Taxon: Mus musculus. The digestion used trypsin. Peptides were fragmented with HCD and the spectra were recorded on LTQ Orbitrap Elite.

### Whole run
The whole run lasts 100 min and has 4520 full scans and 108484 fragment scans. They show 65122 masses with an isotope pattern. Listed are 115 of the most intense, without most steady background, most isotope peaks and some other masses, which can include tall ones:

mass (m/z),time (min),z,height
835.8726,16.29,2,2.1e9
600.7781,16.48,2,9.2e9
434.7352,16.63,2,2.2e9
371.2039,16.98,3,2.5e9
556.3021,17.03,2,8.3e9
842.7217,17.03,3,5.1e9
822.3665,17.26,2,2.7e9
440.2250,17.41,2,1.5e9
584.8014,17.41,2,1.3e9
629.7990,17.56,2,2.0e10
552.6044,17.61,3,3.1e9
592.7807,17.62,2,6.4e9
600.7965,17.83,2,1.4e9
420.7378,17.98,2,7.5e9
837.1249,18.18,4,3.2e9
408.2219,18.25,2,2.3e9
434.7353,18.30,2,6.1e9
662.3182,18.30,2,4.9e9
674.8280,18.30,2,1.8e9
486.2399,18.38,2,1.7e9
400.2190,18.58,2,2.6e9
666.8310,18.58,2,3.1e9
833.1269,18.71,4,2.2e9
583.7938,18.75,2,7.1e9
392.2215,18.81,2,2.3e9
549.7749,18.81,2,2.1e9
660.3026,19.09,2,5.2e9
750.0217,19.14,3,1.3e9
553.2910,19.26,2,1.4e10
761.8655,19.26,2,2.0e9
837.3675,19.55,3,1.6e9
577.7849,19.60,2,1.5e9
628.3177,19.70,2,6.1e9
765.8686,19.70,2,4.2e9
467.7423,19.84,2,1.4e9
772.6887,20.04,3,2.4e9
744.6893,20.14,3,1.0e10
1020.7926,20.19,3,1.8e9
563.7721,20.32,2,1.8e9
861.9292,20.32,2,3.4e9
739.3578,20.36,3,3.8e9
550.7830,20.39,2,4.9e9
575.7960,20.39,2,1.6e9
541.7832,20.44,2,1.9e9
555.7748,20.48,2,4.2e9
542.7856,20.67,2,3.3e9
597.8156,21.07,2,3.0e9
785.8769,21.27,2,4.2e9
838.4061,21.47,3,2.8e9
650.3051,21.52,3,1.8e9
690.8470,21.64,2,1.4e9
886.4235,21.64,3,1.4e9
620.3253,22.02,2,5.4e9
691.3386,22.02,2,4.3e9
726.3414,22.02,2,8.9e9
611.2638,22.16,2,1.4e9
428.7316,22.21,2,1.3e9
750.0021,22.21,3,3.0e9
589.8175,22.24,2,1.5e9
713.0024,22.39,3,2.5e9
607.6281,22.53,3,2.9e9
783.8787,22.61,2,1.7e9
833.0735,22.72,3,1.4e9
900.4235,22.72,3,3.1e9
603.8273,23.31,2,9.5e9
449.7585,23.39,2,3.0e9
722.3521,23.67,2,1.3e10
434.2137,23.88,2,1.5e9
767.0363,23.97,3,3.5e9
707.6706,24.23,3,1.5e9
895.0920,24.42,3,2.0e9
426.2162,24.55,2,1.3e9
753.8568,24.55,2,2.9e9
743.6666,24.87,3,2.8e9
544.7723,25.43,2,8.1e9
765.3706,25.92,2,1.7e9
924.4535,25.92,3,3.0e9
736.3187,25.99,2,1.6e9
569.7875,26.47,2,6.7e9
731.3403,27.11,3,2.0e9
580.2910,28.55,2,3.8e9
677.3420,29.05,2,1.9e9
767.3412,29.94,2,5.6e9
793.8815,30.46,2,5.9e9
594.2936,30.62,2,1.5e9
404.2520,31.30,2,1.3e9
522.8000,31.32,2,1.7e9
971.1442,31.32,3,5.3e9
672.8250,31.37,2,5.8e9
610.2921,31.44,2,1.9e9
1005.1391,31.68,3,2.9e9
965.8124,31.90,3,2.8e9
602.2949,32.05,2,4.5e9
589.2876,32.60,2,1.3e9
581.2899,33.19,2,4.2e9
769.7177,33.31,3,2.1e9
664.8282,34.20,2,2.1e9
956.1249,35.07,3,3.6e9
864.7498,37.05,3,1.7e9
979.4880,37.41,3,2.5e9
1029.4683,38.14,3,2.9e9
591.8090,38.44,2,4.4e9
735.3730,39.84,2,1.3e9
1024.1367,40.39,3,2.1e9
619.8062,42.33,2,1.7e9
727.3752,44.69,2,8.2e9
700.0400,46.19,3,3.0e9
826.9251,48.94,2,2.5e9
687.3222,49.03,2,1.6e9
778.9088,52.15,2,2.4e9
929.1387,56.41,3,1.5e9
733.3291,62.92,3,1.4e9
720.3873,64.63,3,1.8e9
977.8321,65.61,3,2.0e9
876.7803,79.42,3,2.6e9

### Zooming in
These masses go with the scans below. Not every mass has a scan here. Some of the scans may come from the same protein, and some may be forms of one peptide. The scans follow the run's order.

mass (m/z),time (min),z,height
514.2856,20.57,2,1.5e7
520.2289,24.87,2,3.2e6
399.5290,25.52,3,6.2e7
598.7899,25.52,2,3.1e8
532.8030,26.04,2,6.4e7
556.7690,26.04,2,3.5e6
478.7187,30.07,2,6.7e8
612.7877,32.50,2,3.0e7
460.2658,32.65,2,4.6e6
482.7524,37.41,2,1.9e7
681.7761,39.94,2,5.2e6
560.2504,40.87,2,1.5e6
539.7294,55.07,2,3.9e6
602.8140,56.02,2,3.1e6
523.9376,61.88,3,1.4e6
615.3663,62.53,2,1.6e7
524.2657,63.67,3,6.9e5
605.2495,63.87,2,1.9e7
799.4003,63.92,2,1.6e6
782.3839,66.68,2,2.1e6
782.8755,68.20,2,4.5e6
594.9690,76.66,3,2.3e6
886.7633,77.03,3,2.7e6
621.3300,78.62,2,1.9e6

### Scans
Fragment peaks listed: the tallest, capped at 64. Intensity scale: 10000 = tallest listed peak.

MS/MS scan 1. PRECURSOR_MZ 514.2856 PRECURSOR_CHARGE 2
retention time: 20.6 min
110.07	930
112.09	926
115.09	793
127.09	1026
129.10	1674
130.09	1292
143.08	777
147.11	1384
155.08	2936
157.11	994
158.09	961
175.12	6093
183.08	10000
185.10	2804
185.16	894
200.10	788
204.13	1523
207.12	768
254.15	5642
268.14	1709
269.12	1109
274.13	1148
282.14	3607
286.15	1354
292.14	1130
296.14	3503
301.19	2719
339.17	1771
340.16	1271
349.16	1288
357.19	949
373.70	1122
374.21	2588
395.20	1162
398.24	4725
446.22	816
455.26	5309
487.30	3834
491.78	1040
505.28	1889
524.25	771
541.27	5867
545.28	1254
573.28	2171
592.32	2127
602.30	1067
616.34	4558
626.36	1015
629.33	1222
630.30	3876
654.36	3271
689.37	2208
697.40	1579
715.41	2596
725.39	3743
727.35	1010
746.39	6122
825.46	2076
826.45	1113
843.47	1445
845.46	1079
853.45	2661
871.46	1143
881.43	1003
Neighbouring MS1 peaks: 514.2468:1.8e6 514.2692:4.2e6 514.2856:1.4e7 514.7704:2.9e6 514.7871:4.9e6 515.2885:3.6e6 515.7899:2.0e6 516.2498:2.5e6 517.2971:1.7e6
Fragment matches:
112.09	immonium R-NH3
157.11	a1
158.09	y1-NH3
175.12	y1
185.10	b1
286.15	y2-NH3
296.14	b2-NH3
357.19	y3-NH3
374.21	y3
395.20	b3-NH3
487.30	y4
505.28	parent-H2O++
524.25	b4-NH3
541.27	b4
616.34	y5
626.36	a5
654.36	b5
697.40	y6-H2O
715.41	y6
725.39	b6
825.46	y7-H2O
843.47	y7
853.45	b7
Candidates, best first:
1. [Formyl]-RQVEIAQR 0.90
Protein: Argininosuccinate synthase (Ass1, P16460)

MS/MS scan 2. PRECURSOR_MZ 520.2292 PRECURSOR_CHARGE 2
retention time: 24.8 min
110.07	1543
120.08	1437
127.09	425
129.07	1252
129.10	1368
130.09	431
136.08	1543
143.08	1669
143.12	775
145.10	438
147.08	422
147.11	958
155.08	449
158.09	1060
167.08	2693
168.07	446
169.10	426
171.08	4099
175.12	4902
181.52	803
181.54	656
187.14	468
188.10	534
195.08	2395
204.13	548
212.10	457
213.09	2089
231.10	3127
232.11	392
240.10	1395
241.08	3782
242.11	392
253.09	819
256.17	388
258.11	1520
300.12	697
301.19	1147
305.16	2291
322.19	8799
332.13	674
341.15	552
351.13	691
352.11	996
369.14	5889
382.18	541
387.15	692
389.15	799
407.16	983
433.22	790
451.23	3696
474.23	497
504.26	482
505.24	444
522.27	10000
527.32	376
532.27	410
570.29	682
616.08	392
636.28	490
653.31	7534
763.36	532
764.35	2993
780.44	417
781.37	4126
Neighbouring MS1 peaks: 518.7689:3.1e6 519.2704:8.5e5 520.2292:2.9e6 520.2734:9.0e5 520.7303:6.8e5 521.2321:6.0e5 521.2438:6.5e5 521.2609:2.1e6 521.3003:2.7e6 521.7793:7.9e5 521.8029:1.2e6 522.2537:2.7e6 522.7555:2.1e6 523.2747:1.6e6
Fragment matches:
120.08	immonium F
158.09	y1-NH3
175.12	y1
231.10	a2
240.10	int EQ-H2O
241.08	b2-H2O
258.11	int EQ
305.16	y2-NH3
322.19	y2
332.13	int MAE
369.14	b3-H2O
382.18	y6-H2O++
387.15	b3
389.15	int EQM
433.22	y3-H2O
451.23	y3
504.26	y4-H2O
505.24	y4-NH3
522.27	y4
636.28	y5-NH3
653.31	y5
763.36	y6-H2O
764.35	y6-NH3
781.37	y6
Candidates, best first:
1. EEQMAEFR 0.99
Protein: Tryptophan 2,3-dioxygenase (Tdo2, P48776)

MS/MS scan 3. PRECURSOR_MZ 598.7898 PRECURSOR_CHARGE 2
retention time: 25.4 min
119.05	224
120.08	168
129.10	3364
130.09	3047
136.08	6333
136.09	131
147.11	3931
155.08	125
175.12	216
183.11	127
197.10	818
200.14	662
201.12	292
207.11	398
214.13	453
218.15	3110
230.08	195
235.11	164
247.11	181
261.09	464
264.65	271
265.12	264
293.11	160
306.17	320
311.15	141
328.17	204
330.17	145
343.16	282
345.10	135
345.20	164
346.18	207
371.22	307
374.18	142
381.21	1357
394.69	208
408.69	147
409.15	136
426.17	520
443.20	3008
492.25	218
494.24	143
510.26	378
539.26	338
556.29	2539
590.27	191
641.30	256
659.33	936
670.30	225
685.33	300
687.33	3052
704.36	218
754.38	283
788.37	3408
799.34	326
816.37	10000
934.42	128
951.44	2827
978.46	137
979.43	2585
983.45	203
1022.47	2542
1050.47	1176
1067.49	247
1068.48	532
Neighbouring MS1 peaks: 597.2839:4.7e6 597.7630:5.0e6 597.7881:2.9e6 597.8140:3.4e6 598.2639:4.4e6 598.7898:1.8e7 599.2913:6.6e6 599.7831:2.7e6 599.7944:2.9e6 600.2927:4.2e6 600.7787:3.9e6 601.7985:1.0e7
Fragment matches:
129.10	y1-H2O
130.09	y1-NH3
136.08	immonium Y
147.11	y1
197.10	b2-NH3
200.14	y2-H2O
201.12	y2-NH3
207.11	int YA-CO
214.13	b2
218.15	y2
230.08	int ND
235.11	int YA
261.09	int ME
265.12	int EY-CO
293.11	int EY
311.15	b3-NH3
328.17	b3
343.16	int NDL
374.18	int LME
381.21	y3
408.69	b7++
426.17	b4-NH3
443.20	b4
492.25	y4-H2O
510.26	y4
539.26	b5-NH3
556.29	b5
590.27	parent-NH3++
641.30	y5
659.33	a6
670.30	b6-NH3
687.33	b6
754.38	y6
788.37	a7
799.34	b7-NH3
816.37	b7
951.44	a8
979.43	b8
983.45	y8
1022.47	a9
1050.47	b9
Candidates, best first:
1. GRNDLMEYAK 0.99
Protein: Argininosuccinate synthase (Ass1, P16460)

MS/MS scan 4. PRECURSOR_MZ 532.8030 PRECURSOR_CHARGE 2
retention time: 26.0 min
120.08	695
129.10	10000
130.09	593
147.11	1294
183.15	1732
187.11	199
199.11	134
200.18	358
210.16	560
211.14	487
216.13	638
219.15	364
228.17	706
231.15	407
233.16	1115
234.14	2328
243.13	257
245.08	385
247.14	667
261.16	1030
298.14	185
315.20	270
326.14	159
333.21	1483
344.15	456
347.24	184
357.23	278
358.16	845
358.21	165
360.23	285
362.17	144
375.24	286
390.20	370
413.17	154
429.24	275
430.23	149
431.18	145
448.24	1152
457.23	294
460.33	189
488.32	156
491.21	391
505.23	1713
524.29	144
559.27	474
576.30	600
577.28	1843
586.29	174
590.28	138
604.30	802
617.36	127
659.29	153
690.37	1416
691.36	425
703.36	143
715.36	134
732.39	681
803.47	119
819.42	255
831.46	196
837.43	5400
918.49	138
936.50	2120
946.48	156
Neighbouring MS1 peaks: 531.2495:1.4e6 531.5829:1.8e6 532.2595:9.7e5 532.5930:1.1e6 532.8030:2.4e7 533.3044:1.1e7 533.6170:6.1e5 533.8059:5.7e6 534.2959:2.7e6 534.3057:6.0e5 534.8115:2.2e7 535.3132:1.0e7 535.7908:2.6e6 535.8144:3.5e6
Fragment matches:
120.08	immonium F
129.10	y1-H2O
130.09	y1-NH3
147.11	y1
187.11	int VS
200.18	a2
210.16	b2-H2O
211.14	b2-NH3
216.13	y2-H2O
219.15	int VF-CO
228.17	b2
233.16	int FI-CO
234.14	y2
243.13	int IE
245.08	int ED
247.14	int VF
261.16	int FI
315.20	y3-H2O
326.14	int EDV-H2O
333.21	y3
344.15	int EDV
347.24	a3
357.23	b3-H2O
358.16	int IED
358.21	b3-NH3
360.23	int VFI
375.24	b3
390.20	int FIE
431.18	int EDVS
448.24	y4
457.23	int IEDV
460.33	a4
488.32	b4
505.23	int FIED
524.29	parent-NH3++
559.27	y5-H2O
577.28	y5
617.36	b5
690.37	y6
715.36	b6-NH3
732.39	b6
803.47	a7
819.42	y7-H2O
831.46	b7
837.43	y7
918.49	b8
936.50	y8
Candidates, best first:
1. KVFIEDVSK 0.99
Protein: Argininosuccinate synthase (Ass1, P16460)

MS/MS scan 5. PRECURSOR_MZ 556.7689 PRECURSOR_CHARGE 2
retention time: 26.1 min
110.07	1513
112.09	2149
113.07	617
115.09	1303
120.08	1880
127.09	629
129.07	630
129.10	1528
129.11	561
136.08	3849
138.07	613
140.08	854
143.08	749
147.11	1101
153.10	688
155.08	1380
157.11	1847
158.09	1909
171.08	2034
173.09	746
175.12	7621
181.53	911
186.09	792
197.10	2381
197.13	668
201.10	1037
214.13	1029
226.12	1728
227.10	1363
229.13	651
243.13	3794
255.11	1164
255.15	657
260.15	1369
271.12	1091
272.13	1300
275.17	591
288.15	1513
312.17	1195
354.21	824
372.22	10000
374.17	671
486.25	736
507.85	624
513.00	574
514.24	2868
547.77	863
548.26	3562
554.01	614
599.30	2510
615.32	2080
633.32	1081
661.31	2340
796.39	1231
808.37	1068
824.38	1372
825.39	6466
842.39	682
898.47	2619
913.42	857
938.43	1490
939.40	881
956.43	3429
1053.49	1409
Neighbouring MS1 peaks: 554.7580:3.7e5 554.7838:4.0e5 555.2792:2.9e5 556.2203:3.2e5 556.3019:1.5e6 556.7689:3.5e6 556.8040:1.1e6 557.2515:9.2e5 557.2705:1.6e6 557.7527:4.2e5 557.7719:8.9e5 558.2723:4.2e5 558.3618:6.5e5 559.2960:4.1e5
Fragment matches:
112.09	immonium R-NH3
120.08	immonium F
129.11	a1
136.08	immonium Y
157.11	y1-H2O
158.09	y1-NH3
175.12	y1
227.10	int PE
260.15	a2
271.12	b2-NH3
272.13	y2-NH3
288.15	b2
486.25	a4
514.24	b4
547.77	parent-H2O++
548.26	parent-NH3++
599.30	y4
633.32	a5
661.31	b5
808.37	y6-NH3
824.38	b6
825.39	y6
938.43	b7
939.40	y7-NH3
956.43	y7
Candidates, best first:
1. RMPEFYNR 0.99
Protein: Argininosuccinate synthase (Ass1, P16460)

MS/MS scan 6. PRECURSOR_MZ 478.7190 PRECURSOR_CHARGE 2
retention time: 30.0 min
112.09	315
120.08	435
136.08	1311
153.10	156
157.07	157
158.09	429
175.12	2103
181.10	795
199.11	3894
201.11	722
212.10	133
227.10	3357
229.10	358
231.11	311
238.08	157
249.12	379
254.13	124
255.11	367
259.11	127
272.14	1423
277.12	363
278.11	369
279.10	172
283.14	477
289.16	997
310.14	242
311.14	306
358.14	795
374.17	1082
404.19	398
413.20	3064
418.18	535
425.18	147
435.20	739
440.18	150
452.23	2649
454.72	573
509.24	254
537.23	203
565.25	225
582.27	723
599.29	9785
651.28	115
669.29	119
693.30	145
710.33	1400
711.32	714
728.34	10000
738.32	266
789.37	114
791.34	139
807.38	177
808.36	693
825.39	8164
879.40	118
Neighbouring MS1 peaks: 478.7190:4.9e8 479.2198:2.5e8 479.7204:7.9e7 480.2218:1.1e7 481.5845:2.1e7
Relative to scan 5, this peptide measures about 156.10 Da lighter. The peaks in common include scan 5's y1, y4 and y6. Shifted by that mass: scan 5's b4 to 358.14 (b3 here).
Fragment matches:
112.09	immonium R-NH3
120.08	immonium F
136.08	immonium Y
158.09	y1-NH3
175.12	y1
199.11	int PE-CO
201.11	a2
227.10	int PE
229.10	b2
249.12	int EF-CO
259.11	int EF-H2O
272.14	y2-NH3
277.12	int EF
278.11	int YN
283.14	int FY-CO
289.16	y2
311.14	int FY
358.14	b3
374.17	int PEF
404.19	y6-H2O++
413.20	y6++
425.18	int FYN
435.20	y3-NH3
440.18	int EFY
452.23	y3
537.23	int PEFY
582.27	y4-NH3
599.29	y4
651.28	int PEFYN
710.33	y5-H2O
728.34	y5
807.38	y6-H2O
808.36	y6-NH3
825.39	y6
Candidates, best first:
1. MPEFYNR 0.99
Protein: Argininosuccinate synthase (Ass1, P16460)

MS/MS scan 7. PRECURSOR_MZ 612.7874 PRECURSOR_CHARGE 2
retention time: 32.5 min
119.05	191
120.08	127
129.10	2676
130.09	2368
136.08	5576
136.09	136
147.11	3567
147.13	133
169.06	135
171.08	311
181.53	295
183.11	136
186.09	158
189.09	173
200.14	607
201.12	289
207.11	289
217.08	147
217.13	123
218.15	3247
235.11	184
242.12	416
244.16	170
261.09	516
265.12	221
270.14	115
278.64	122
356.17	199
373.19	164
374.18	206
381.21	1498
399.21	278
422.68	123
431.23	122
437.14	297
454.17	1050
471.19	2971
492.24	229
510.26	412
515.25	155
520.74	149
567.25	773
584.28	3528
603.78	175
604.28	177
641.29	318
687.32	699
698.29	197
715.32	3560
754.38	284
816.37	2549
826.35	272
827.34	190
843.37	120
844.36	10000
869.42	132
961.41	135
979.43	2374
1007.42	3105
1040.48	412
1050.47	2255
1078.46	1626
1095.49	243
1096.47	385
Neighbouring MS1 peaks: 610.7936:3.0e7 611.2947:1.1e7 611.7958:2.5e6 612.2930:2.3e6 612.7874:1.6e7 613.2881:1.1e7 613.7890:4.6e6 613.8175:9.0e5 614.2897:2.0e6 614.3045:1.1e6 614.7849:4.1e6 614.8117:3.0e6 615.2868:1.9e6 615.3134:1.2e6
Compared with scan 3, this peptide measures about 28.00 Da heavier. The peaks in common include scan 3's y1, y2, y3, y4, y5 and y6. Moved by the same mass: that scan's b2 to 242.12, b3 to 356.17, b4 to 471.19, b5 to 584.28, b6 to 715.32.
Fragment matches:
129.10	y1-H2O
130.09	y1-NH3
136.08	immonium Y
147.11	y1
200.14	y2-H2O
201.12	y2-NH3
207.11	int YA-CO
218.15	y2
235.11	int YA
242.12	b2
261.09	int ME
356.17	b3
381.21	y3
422.68	b7++
454.17	b4-NH3
471.19	b4
492.24	y4-H2O
510.26	y4
567.25	b5-NH3
584.28	b5
603.78	parent-H2O++
604.28	parent-H2O++ isotope
641.29	y5
687.32	a6
698.29	b6-NH3
715.32	b6
754.38	y6
816.37	a7
826.35	b7-H2O
827.34	b7-NH3
844.36	b7
869.42	y7
979.43	a8
1007.42	b8
1050.47	a9
1078.46	b9
Candidates, best first:
1. [Formyl]-GRNDLMEYAK 0.85
Protein: Argininosuccinate synthase (Ass1, P16460)

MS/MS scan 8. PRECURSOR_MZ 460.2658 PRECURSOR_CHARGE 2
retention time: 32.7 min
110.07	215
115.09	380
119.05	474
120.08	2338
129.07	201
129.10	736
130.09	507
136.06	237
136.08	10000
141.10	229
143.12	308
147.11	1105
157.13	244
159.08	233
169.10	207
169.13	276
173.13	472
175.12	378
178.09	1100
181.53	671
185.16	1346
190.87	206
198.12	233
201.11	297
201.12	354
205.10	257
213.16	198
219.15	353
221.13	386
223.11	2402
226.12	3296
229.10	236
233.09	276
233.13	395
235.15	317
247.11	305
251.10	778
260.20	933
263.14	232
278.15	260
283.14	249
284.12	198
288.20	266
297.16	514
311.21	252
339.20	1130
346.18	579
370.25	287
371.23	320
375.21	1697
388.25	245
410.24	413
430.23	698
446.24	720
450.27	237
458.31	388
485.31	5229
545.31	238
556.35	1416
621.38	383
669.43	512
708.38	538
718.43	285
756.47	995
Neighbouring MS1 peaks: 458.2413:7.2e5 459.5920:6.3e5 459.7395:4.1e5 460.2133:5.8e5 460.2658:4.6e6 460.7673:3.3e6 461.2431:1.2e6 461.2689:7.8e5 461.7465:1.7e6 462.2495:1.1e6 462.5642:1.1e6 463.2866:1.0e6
Fragment matches:
129.10	y1-H2O
130.09	y1-NH3
136.08	immonium Y
141.10	int AP-CO
147.11	y1
169.10	int AP
173.13	int SL-CO
198.12	int PQ-CO
201.12	int SL
223.11	a2
226.12	int PQ
233.09	b2-H2O
251.10	b2
260.20	y2
297.16	int APQ
339.20	int PQI
346.18	b3-H2O
370.25	y3-H2O
371.23	y3-NH3
388.25	y3
410.24	int LAPQ
485.31	y4
556.35	y5
669.43	y6
756.47	y7
Candidates, best first:
1. YSLAPQIK 0.99
Protein: Argininosuccinate synthase (Ass1, P16460)

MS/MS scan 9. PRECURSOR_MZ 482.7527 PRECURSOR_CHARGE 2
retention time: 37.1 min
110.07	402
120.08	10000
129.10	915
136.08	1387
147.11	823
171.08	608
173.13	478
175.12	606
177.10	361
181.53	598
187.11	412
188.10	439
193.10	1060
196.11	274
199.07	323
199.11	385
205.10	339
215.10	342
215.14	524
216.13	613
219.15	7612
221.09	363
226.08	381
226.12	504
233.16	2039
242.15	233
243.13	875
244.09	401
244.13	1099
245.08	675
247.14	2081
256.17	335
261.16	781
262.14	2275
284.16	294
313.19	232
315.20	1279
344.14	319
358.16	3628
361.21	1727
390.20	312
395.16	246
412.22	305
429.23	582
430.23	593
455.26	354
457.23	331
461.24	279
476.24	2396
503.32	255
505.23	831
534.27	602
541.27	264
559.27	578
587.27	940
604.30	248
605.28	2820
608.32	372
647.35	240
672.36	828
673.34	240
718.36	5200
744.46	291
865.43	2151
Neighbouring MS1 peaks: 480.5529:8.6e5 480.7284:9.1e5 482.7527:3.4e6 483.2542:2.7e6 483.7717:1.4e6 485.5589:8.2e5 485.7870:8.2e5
Fragment matches:
120.08	immonium F
129.10	y1-H2O
147.11	y1
187.11	int DV-CO
215.10	int DV
215.14	int IE-CO
219.15	a2
233.16	int FI-CO
243.13	int IE
244.13	y2-H2O
245.08	int ED
247.14	b2
261.16	int FI
262.14	y2
358.16	int IED
361.21	y3
457.23	int IEDV
476.24	y4
505.23	int FIED
587.27	y5-H2O
604.30	b5
605.28	y5
718.36	y6
865.43	y7
Candidates, best first:
1. VFIEDVS[Formyl]K 0.90
Protein: Argininosuccinate synthase (Ass1, P16460)

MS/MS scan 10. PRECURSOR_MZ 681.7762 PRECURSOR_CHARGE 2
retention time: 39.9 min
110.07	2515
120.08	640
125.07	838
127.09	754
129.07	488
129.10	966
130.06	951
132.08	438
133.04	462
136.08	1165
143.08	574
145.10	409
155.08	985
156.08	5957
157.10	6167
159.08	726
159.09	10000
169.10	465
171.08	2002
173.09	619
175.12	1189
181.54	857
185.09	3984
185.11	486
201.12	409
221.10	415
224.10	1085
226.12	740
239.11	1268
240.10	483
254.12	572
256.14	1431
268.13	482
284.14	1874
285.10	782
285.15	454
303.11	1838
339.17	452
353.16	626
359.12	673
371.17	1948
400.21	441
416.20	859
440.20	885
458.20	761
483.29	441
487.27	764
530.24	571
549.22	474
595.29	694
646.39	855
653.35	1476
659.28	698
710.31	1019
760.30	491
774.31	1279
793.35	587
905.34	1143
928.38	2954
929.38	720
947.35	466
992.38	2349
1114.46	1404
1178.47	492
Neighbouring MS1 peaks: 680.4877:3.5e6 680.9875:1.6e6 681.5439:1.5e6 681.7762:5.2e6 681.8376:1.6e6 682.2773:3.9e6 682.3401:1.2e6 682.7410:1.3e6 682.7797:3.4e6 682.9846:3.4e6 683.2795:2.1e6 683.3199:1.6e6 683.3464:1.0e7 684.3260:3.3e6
Fragment matches:
110.07	immonium H
156.08	y1
157.10	a2
159.09	immonium W
185.09	b2
239.11	y2-CH4SO
256.14	int PW-CO
284.14	int PW
285.10	y2-H2O
303.11	y2
353.16	b3-H2O
359.12	int DEN
371.17	b3
416.20	y3
440.20	b4-H2O
458.20	b4
530.24	y4
595.29	y5-CH4SO
659.28	y5
710.31	y6-CH4SO
774.31	y6
905.34	y7
928.38	y8-CH4SO
947.35	b8
992.38	y8
1114.46	y9-CH4SO
1178.47	y9
Candidates, best first:
1. SPWSMDENLM[Oxidation]H 0.99
Protein: Argininosuccinate synthase (Ass1, P16460)

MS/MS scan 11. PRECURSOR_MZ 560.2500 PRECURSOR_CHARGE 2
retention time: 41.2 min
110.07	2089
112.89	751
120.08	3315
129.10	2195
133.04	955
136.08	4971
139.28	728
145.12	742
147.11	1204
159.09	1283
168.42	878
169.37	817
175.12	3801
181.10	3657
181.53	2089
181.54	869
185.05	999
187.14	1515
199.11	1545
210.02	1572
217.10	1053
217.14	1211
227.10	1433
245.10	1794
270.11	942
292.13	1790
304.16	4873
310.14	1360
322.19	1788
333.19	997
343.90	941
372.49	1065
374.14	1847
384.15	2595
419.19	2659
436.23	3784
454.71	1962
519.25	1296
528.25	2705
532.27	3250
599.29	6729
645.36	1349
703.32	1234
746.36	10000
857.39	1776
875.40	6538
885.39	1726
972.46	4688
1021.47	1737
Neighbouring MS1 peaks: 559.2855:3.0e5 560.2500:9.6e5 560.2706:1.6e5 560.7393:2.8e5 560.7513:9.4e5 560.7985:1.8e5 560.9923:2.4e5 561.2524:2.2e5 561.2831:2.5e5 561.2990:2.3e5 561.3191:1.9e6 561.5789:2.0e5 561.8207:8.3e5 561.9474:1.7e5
Fragment matches:
120.08	immonium F
136.08	immonium Y
181.10	b2-CH4SO
199.11	int PE-CO
217.10	a2
227.10	int PE
245.10	b2
322.19	y2
374.14	b3
436.23	y3
528.25	parent-CH4SO++
599.29	y4
746.36	y5
857.39	y6-H2O
875.40	y6
972.46	y7
Candidates, best first:
1. M[Oxidation]PEFYNRF 0.98
Protein: Argininosuccinate synthase (Ass1, P16460)

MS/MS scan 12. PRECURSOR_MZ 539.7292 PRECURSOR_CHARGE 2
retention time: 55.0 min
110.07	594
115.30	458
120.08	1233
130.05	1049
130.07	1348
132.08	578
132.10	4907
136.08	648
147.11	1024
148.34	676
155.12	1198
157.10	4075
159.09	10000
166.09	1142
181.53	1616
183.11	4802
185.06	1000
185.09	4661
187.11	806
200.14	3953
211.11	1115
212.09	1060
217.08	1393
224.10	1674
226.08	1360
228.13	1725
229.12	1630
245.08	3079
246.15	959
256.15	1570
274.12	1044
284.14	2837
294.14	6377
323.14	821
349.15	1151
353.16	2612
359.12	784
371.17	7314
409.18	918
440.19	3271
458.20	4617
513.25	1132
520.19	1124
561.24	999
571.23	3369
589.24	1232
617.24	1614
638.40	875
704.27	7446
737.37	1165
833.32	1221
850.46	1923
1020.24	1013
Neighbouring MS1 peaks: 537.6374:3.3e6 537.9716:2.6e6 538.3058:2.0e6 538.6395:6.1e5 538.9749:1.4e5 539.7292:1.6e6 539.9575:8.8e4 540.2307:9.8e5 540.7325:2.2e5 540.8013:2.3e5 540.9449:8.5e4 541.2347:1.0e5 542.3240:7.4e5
Relative to scan 10, this peptide measures about 284.09 Da lighter. The peaks in common include that scan's b2, b3 and b4. Shifted by that mass: scan 10's y3 to 132.10 (y1 here), y4 to 246.15 (y2 here).
Fragment matches:
132.10	y1
157.10	a2
159.09	immonium W
185.09	b2
217.08	int DE-CO
228.13	y2-H2O
229.12	y2-NH3
245.08	int DE
246.15	y2
256.15	int PW-CO
274.12	int WS
284.14	int PW
353.16	b3-H2O
371.17	b3
440.19	b4-H2O
458.20	b4
520.19	int WSMD
571.23	b5-H2O
589.24	b5
617.24	int PWSMD
704.27	b6
833.32	b7
Candidates, best first:
1. SPWSMDENL 0.99
Protein: Argininosuccinate synthase (Ass1, P16460)

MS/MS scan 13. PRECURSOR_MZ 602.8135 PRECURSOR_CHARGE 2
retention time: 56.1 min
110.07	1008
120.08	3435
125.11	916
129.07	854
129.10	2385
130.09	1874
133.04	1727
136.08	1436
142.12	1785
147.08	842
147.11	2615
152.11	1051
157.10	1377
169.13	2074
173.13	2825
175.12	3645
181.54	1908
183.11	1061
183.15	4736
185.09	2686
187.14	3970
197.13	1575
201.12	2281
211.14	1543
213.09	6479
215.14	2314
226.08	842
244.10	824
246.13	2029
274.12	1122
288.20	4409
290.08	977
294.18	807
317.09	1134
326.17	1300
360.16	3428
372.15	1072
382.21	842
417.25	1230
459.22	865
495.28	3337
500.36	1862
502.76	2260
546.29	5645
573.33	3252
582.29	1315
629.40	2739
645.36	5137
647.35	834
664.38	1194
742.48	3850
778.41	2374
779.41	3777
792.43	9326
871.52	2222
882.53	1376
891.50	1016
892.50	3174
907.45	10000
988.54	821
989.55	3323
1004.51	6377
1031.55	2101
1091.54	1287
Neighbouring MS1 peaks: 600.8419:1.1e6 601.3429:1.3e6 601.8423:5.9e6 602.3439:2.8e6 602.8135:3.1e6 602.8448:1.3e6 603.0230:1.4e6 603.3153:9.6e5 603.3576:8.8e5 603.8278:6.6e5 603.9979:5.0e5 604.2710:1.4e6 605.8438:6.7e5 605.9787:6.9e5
Fragment matches:
120.08	immonium F
173.13	a2
175.12	y1
183.11	b2-H2O
201.12	b2
288.20	y2
360.16	int PDF
417.25	y3
459.22	int PDFV
502.76	y8++
546.29	y4
645.36	y5
792.43	y6
907.45	y7
1004.51	y8
1091.54	y9
Candidates, best first:
1. LSPDFVEELR 0.99
Protein: Isoform 1 of Protein scribble homolog (Scrib, Q80U72-1) (or a close relative)

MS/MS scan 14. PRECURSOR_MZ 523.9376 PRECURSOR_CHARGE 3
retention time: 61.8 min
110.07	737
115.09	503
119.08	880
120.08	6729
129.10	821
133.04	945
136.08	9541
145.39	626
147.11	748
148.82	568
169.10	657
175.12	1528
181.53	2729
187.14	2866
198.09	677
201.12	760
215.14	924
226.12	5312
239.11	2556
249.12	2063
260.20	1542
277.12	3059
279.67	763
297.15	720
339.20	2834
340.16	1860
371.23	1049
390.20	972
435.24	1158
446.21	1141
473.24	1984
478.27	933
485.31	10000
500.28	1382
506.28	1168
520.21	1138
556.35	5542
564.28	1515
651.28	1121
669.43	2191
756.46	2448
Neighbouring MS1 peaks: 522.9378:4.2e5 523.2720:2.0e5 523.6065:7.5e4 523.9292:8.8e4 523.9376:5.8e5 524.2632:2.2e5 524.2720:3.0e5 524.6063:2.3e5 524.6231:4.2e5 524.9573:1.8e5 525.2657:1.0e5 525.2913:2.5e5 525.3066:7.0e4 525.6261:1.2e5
Relative to scan 8, this peptide measures about 650.27 Da heavier. Shared peaks include that scan's y1, y2, y4, y5, y6 and y7.
Fragment matches:
120.08	immonium F
129.10	y1-H2O
133.04	immonium C(cam)
136.08	immonium Y
147.11	y1
169.10	int AP
187.14	int LT-CO
201.12	int SL
215.14	int LT
226.12	int PQ
249.12	a2
260.20	y2
277.12	b2
297.15	int APQ
339.20	int PQI
371.23	y3-NH3
390.20	b3
485.31	y4
556.35	y5
651.28	b5
669.43	y6
756.46	y7
Candidates, best first:
1. FELTC[Carbamidomethyl]YSLAPQIK 0.99
Protein: Argininosuccinate synthase (Ass1, P16460)

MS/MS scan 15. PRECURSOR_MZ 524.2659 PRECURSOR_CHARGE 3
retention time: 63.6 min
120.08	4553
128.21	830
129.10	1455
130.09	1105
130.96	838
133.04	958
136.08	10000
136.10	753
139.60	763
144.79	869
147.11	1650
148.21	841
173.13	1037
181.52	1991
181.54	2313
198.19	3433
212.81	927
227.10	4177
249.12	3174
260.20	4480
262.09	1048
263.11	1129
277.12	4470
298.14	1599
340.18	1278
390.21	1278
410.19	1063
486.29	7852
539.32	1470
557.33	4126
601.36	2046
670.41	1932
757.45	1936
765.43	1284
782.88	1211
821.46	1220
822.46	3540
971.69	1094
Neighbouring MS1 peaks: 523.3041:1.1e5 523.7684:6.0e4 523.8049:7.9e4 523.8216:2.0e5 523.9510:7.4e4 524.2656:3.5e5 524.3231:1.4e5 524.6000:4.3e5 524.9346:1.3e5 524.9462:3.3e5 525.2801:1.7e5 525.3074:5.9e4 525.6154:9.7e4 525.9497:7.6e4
Against scan 14, this peptide measures about 0.98 Da heavier. Shared peaks include that scan's b2, b3, y1 and y2. Shifted by that mass: scan 14's y4 to 486.29, y5 to 557.33, y6 to 670.41, y7 to 757.45.
Fragment matches:
120.08	immonium F
129.10	y1-H2O
130.09	y1-NH3
133.04	immonium C(cam)
136.08	immonium Y
147.11	y1
227.10	int PQ[Deamidated]
249.12	a2
260.20	y2
262.09	int TC[Carbamidomethyl]
277.12	b2
298.14	int APQ[Deamidated]
390.21	b3
486.29	y4
557.33	y5
670.41	y6
757.45	y7
Candidates, best first:
1. FELTC[Carbamidomethyl]YSLAPQ[Deamidated]IK 0.98
Protein: Argininosuccinate synthase (Ass1, P16460)

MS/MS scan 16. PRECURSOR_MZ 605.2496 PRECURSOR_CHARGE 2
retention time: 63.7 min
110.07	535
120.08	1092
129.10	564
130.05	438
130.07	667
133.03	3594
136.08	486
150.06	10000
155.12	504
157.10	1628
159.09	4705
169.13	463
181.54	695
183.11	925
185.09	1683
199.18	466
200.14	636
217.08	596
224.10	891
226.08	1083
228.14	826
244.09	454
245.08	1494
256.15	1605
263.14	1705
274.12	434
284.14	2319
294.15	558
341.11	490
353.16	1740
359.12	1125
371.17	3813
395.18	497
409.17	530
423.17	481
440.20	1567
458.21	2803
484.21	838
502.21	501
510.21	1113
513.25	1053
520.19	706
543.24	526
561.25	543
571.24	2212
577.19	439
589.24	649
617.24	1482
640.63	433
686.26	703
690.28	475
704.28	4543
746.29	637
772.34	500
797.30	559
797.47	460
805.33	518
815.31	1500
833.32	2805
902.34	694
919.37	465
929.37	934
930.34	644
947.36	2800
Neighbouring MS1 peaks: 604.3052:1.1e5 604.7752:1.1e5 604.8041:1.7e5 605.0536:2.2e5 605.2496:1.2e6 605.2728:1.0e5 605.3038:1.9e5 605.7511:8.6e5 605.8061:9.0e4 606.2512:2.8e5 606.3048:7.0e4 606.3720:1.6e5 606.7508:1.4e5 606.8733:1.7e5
Against scan 12, this peptide measures about 131.04 Da heavier. Recurring here: that scan's b2, b3, b4, b5, b6 and b7. Shifted by that mass: scan 12's y1 to 263.14 (y2 here).
Fragment matches:
150.06	y1
157.10	a2
159.09	immonium W
185.09	b2
200.14	int NL-CO
217.08	int DE-CO
226.08	int EN-H2O
228.14	int NL
244.09	int EN
245.08	int DE
256.15	int PW-CO
263.14	y2
274.12	int WS
284.14	int PW
341.11	int DEN-H2O
353.16	b3-H2O
359.12	int DEN
371.17	b3
440.20	b4-H2O
458.21	b4
502.21	int PWSM
520.19	int WSMD
571.24	b5-H2O
589.24	b5
617.24	int PWSMD
686.26	b6-H2O
704.28	b6
746.29	int PWSMDE
815.31	b7-H2O
833.32	b7
919.37	a8
929.37	b8-H2O
930.34	b8-NH3
947.36	b8
Candidates, best first:
1. SPWSMDENLM 0.98
Protein: Argininosuccinate synthase (Ass1, P16460)

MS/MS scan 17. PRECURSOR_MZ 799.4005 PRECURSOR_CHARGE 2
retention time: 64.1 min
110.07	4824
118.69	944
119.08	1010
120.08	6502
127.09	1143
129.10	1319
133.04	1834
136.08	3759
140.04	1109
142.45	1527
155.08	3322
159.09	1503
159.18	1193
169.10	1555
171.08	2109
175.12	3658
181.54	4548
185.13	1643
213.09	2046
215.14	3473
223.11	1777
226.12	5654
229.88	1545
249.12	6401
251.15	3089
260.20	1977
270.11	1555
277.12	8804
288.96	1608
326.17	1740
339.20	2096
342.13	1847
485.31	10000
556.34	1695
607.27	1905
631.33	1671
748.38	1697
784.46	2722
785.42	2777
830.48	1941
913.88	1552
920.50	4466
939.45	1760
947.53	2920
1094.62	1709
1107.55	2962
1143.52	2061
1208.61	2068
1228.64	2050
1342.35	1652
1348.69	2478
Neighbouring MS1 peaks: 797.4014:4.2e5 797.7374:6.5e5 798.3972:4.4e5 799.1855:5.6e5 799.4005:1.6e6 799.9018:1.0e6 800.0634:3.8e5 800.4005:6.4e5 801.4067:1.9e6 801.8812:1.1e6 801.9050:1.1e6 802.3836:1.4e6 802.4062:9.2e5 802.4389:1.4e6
Against scan 14, the neutral mass is about 28.00 Da heavier. Recurring here: that scan's b2, y2, y4 and y5. Moved by the same mass: scan 14's y7 to 784.46.
Fragment matches:
120.08	immonium F
129.10	y1-H2O
133.04	immonium C(cam)
136.08	immonium Y
249.12	a2
260.20	y2
277.12	b2
339.20	int PQI
485.31	y4
556.34	y5
784.46	y7
947.53	y8
1107.55	y9
1208.61	y10
Candidates, best first:
1. FELTC[Carbamidomethyl]YS[Formyl]LAPQIK 0.90
Protein: Argininosuccinate synthase (Ass1, P16460)

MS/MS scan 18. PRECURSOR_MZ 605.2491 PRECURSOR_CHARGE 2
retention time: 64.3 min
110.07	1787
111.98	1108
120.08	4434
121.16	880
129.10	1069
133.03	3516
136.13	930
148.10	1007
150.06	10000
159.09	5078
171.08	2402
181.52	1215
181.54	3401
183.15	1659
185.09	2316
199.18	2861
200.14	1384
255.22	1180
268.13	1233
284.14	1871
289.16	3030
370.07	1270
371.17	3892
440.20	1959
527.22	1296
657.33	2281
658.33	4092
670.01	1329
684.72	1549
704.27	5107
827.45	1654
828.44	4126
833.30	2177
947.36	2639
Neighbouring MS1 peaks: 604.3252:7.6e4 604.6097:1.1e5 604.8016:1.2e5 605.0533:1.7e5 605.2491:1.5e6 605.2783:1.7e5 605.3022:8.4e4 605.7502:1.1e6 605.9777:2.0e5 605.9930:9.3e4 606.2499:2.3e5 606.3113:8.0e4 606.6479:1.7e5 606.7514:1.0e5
The same precursor as scan 16. Shared peaks include scan 16's b2, b3, b6, b7, b8 and y1.
Fragment matches:
150.06	y1
159.09	immonium W
185.09	b2
371.17	b3
440.20	b4-H2O
704.27	b6
833.30	b7
947.36	b8
Candidates, best first:
1. SPWSMDENLM 0.99
Protein: Argininosuccinate synthase (Ass1, P16460)

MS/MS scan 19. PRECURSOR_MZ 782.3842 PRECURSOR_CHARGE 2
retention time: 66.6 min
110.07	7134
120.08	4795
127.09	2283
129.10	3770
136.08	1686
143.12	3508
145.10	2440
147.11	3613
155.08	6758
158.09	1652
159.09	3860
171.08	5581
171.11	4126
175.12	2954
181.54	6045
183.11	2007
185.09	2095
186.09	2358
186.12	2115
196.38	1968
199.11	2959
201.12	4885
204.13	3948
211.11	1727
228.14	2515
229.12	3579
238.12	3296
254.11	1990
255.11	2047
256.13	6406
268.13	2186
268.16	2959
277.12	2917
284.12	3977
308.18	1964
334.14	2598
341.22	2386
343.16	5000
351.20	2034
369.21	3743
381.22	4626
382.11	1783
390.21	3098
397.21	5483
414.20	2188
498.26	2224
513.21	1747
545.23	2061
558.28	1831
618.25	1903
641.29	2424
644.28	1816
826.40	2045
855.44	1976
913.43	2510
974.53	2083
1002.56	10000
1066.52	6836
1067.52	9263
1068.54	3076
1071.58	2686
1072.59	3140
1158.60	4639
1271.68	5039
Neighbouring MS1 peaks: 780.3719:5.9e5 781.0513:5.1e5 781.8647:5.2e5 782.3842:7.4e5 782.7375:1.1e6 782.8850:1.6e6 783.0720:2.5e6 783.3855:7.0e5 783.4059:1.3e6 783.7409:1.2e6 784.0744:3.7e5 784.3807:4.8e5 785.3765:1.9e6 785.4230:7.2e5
Fragment matches:
120.08	immonium F
129.10	y1-H2O
147.11	y1
159.09	immonium W
171.11	a2
186.12	y2-H2O
199.11	b2
204.13	y2
228.14	a3
238.12	b3-H2O
256.13	b3
268.16	int PGL
341.22	a4
351.20	b4-H2O
369.21	b4
390.21	y3
397.21	int PGLE
498.26	b5
1066.52	y9
Candidates, best first:
1. TPGLEPNGFNFWGK 0.99
Protein: Tryptophan 2,3-dioxygenase (Tdo2, P48776)

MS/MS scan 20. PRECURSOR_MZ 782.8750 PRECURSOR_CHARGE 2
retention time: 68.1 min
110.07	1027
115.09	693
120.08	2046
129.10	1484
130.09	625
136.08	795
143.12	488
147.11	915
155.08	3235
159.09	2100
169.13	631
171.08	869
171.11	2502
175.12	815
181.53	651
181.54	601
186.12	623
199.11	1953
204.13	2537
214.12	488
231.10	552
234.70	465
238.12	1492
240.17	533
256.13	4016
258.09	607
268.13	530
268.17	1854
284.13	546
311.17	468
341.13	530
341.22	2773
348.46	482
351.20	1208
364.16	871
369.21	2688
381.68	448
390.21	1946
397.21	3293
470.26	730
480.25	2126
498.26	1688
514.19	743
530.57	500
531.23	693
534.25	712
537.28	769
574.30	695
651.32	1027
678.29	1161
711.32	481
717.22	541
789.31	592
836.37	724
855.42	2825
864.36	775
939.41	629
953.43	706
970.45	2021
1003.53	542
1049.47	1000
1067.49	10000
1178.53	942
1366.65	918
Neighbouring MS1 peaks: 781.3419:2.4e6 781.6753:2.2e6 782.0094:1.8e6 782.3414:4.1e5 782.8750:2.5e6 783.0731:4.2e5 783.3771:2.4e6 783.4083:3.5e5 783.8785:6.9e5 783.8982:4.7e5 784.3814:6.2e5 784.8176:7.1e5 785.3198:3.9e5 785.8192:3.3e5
Against scan 19, this peptide measures about 0.98 Da heavier. Shared peaks include scan 19's b2, b3, b4, b5, y1, y2 and y3. Shifted by that mass: scan 19's y9 to 1067.49.
Fragment matches:
120.08	immonium F
129.10	y1-H2O
130.09	y1-NH3
147.11	y1
155.08	int PG
159.09	immonium W
171.11	a2
186.12	y2-H2O
199.11	b2
204.13	y2
238.12	b3-H2O
256.13	b3
268.17	int PGL
341.22	a4
351.20	b4-H2O
369.21	b4
390.21	y3
397.21	int PGLE
480.25	b5-H2O
498.26	b5
534.25	y9++
537.28	y4
651.32	y5
678.29	int PN[Deamidated]GFNF
855.42	y7
970.45	y8
1067.49	y9
1178.53	y10-H2O
1366.65	y12
Candidates, best first:
1. TPGLEPN[Deamidated]GFNFWGK 0.99
Protein: Tryptophan 2,3-dioxygenase (Tdo2, P48776)

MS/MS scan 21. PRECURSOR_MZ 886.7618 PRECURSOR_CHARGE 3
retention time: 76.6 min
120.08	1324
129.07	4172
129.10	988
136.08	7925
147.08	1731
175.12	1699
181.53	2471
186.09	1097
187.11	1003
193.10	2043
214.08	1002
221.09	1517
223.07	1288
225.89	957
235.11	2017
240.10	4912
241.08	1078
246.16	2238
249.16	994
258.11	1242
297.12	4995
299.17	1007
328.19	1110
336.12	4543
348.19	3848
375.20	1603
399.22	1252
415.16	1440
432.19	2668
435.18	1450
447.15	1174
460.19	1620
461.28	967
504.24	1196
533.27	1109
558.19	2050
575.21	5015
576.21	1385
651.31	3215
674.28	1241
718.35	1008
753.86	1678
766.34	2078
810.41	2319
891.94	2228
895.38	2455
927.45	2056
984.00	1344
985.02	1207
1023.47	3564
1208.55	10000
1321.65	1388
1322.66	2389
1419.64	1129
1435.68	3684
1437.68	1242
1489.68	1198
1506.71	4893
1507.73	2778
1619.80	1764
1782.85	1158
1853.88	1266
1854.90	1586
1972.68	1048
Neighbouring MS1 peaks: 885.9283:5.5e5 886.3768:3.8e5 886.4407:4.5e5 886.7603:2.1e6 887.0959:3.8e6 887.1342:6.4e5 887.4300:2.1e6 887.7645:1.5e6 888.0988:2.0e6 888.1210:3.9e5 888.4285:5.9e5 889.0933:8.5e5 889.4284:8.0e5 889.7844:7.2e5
Fragment matches:
120.08	immonium F
136.08	immonium Y
175.12	y1
186.09	int QG
193.10	int GY-CO
221.09	int GY
235.11	int AY
240.10	b2-H2O
241.08	b2-NH3
246.16	y2
258.11	b2
297.12	b3-H2O
299.17	int LAN
328.19	int DVI
336.12	int GYD
348.19	int IAY
375.20	y3
399.22	int DVIA
435.18	int GYDV
460.19	b4-H2O
461.28	int IAYL
504.24	y4
575.21	b5-H2O
651.31	y5
674.28	b6-H2O
718.35	y12++
753.86	y13++
766.34	y6
810.41	y14++
891.94	y15++
895.38	y7
927.45	y16++
984.00	y17++
1023.47	y8
1208.55	y10
1321.65	y11
1435.68	y12
1489.68	y13-NH3
1506.71	y13
1507.73	b14
1619.80	y14
1782.85	y15
1853.88	y16
1854.90	y16 isotope
Candidates, best first:
1. EQGYDVIAYLANIGQKEDFEEAR 0.99
Protein: Argininosuccinate synthase (Ass1, P16460)

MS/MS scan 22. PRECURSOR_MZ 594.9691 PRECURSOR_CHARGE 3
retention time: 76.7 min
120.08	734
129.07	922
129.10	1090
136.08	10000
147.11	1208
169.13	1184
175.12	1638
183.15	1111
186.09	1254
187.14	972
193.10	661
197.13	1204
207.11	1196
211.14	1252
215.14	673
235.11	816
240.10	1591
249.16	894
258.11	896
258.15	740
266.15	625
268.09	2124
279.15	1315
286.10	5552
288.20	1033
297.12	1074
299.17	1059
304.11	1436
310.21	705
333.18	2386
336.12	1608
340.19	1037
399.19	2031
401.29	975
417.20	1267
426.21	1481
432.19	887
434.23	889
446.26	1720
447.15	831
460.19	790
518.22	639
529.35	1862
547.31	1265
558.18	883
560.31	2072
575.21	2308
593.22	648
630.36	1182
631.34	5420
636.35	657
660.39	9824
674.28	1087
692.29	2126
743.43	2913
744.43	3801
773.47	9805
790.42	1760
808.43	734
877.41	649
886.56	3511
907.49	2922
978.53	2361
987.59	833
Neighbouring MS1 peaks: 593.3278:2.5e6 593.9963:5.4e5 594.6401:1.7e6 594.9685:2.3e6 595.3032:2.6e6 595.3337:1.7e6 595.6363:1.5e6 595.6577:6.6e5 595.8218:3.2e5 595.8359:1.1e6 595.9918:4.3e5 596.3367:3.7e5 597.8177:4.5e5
Against scan 21, the neutral mass is about 875.38 Da lighter. The peaks in common include that scan's b2. Shifted by that mass: that scan's y10 to 333.18 (y3 here), y11 to 446.26 (y4 here), y12 to 560.31 (y5 here), y13 to 631.34 (y6 here), y14 to 744.43 (y7 here).
Fragment matches:
129.10	y1-H2O
136.08	immonium Y
147.11	y1
240.10	b2-H2O
258.11	b2
258.15	y2-H2O
297.12	b3-H2O
299.17	int LAN
333.18	y3
336.12	int GYD
446.26	y4
460.19	b4-H2O
560.31	y5
575.21	b5-H2O
593.22	b5
631.34	y6
674.28	b6-H2O
692.29	b6
744.43	y7
907.49	y8
978.53	y9
Candidates, best first:
1. EQGYDVIAYLANIGQ[Deamidated]K 0.98
Protein: Argininosuccinate synthase (Ass1, P16460)

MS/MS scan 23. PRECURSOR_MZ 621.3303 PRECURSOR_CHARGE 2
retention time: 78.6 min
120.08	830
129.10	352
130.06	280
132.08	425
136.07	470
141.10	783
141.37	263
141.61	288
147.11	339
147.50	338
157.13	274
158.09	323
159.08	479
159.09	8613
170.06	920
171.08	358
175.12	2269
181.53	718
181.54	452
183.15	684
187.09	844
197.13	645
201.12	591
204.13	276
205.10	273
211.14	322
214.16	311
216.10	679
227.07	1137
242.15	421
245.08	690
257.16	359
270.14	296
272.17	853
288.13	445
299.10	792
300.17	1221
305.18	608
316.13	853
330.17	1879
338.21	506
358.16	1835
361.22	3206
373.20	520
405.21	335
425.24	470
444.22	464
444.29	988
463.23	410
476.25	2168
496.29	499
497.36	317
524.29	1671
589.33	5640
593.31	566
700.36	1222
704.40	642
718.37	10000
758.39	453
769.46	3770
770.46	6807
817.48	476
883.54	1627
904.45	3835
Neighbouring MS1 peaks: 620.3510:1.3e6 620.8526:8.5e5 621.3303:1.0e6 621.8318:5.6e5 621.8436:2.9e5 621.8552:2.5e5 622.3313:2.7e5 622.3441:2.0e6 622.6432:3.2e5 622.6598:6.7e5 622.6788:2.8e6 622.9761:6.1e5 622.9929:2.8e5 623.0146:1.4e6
Fragment matches:
158.09	y1-NH3
159.09	immonium W
175.12	y1
197.13	a2
257.16	y2-NH3
272.17	int LW-CO
300.17	int LW
316.13	int WE
338.21	b3
358.16	int ELD
361.22	y3
444.22	y7-NH3++
476.25	y4
496.29	a4
524.29	b4
589.33	y5
700.36	y6-H2O
718.37	y6
904.45	y7
Candidates, best first:
1. [Gln->pyro-Glu]-QILWELDSVR 0.99
Protein: Tryptophan 2,3-dioxygenase (Tdo2, P48776)

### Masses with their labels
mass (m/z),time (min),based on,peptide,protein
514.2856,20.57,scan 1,[Formyl]-RQVEIAQR,Ass1
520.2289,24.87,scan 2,EEQMAEFR,Tdo2
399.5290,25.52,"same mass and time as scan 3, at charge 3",GRNDLMEYAK,Ass1
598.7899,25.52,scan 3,GRNDLMEYAK,Ass1
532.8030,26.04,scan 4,KVFIEDVSK,Ass1
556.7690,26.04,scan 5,RMPEFYNR,Ass1
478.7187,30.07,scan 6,MPEFYNR,Ass1
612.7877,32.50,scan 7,[Formyl]-GRNDLMEYAK,Ass1
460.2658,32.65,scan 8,YSLAPQIK,Ass1
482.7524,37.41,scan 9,VFIEDVS[Formyl]K,Ass1
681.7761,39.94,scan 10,SPWSMDENLM[Oxidation]H,Ass1
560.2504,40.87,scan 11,M[Oxidation]PEFYNRF,Ass1
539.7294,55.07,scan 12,SPWSMDENL,Ass1
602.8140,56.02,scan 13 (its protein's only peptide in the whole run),LSPDFVEELR,Scrib (or a close relative) (rests on one peptide)
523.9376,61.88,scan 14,FELTC[Carbamidomethyl]YSLAPQIK,Ass1
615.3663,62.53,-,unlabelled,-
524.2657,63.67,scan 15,FELTC[Carbamidomethyl]YSLAPQ[Deamidated]IK,Ass1
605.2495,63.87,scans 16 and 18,SPWSMDENLM,Ass1
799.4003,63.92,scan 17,FELTC[Carbamidomethyl]YS[Formyl]LAPQIK,Ass1
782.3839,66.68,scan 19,TPGLEPNGFNFWGK,Tdo2
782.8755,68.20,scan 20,TPGLEPN[Deamidated]GFNFWGK,Tdo2
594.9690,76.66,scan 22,EQGYDVIAYLANIGQ[Deamidated]K,Ass1
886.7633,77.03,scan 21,EQGYDVIAYLANIGQKEDFEEAR,Ass1
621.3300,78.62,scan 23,[Gln->pyro-Glu]-QILWELDSVR,Tdo2

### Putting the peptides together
- Scans 1, 3, 4, 5, 6, 7, 8, 9, 10, 11, 12, 14, 15, 16, 17, 18, 21 and 22: 14 peptides of Argininosuccinate synthase (Ass1, P16460). These scans cover residues 26-48, 58-66, 101-108, 128-140, 146-154, 156-165 and 177-187 of its 412 residues.
- Scans 2, 19, 20 and 23: 3 peptides of Tryptophan 2,3-dioxygenase (Tdo2, P48776). These scans cover residues 85-94, 212-225 and 251-258 of its 406 residues.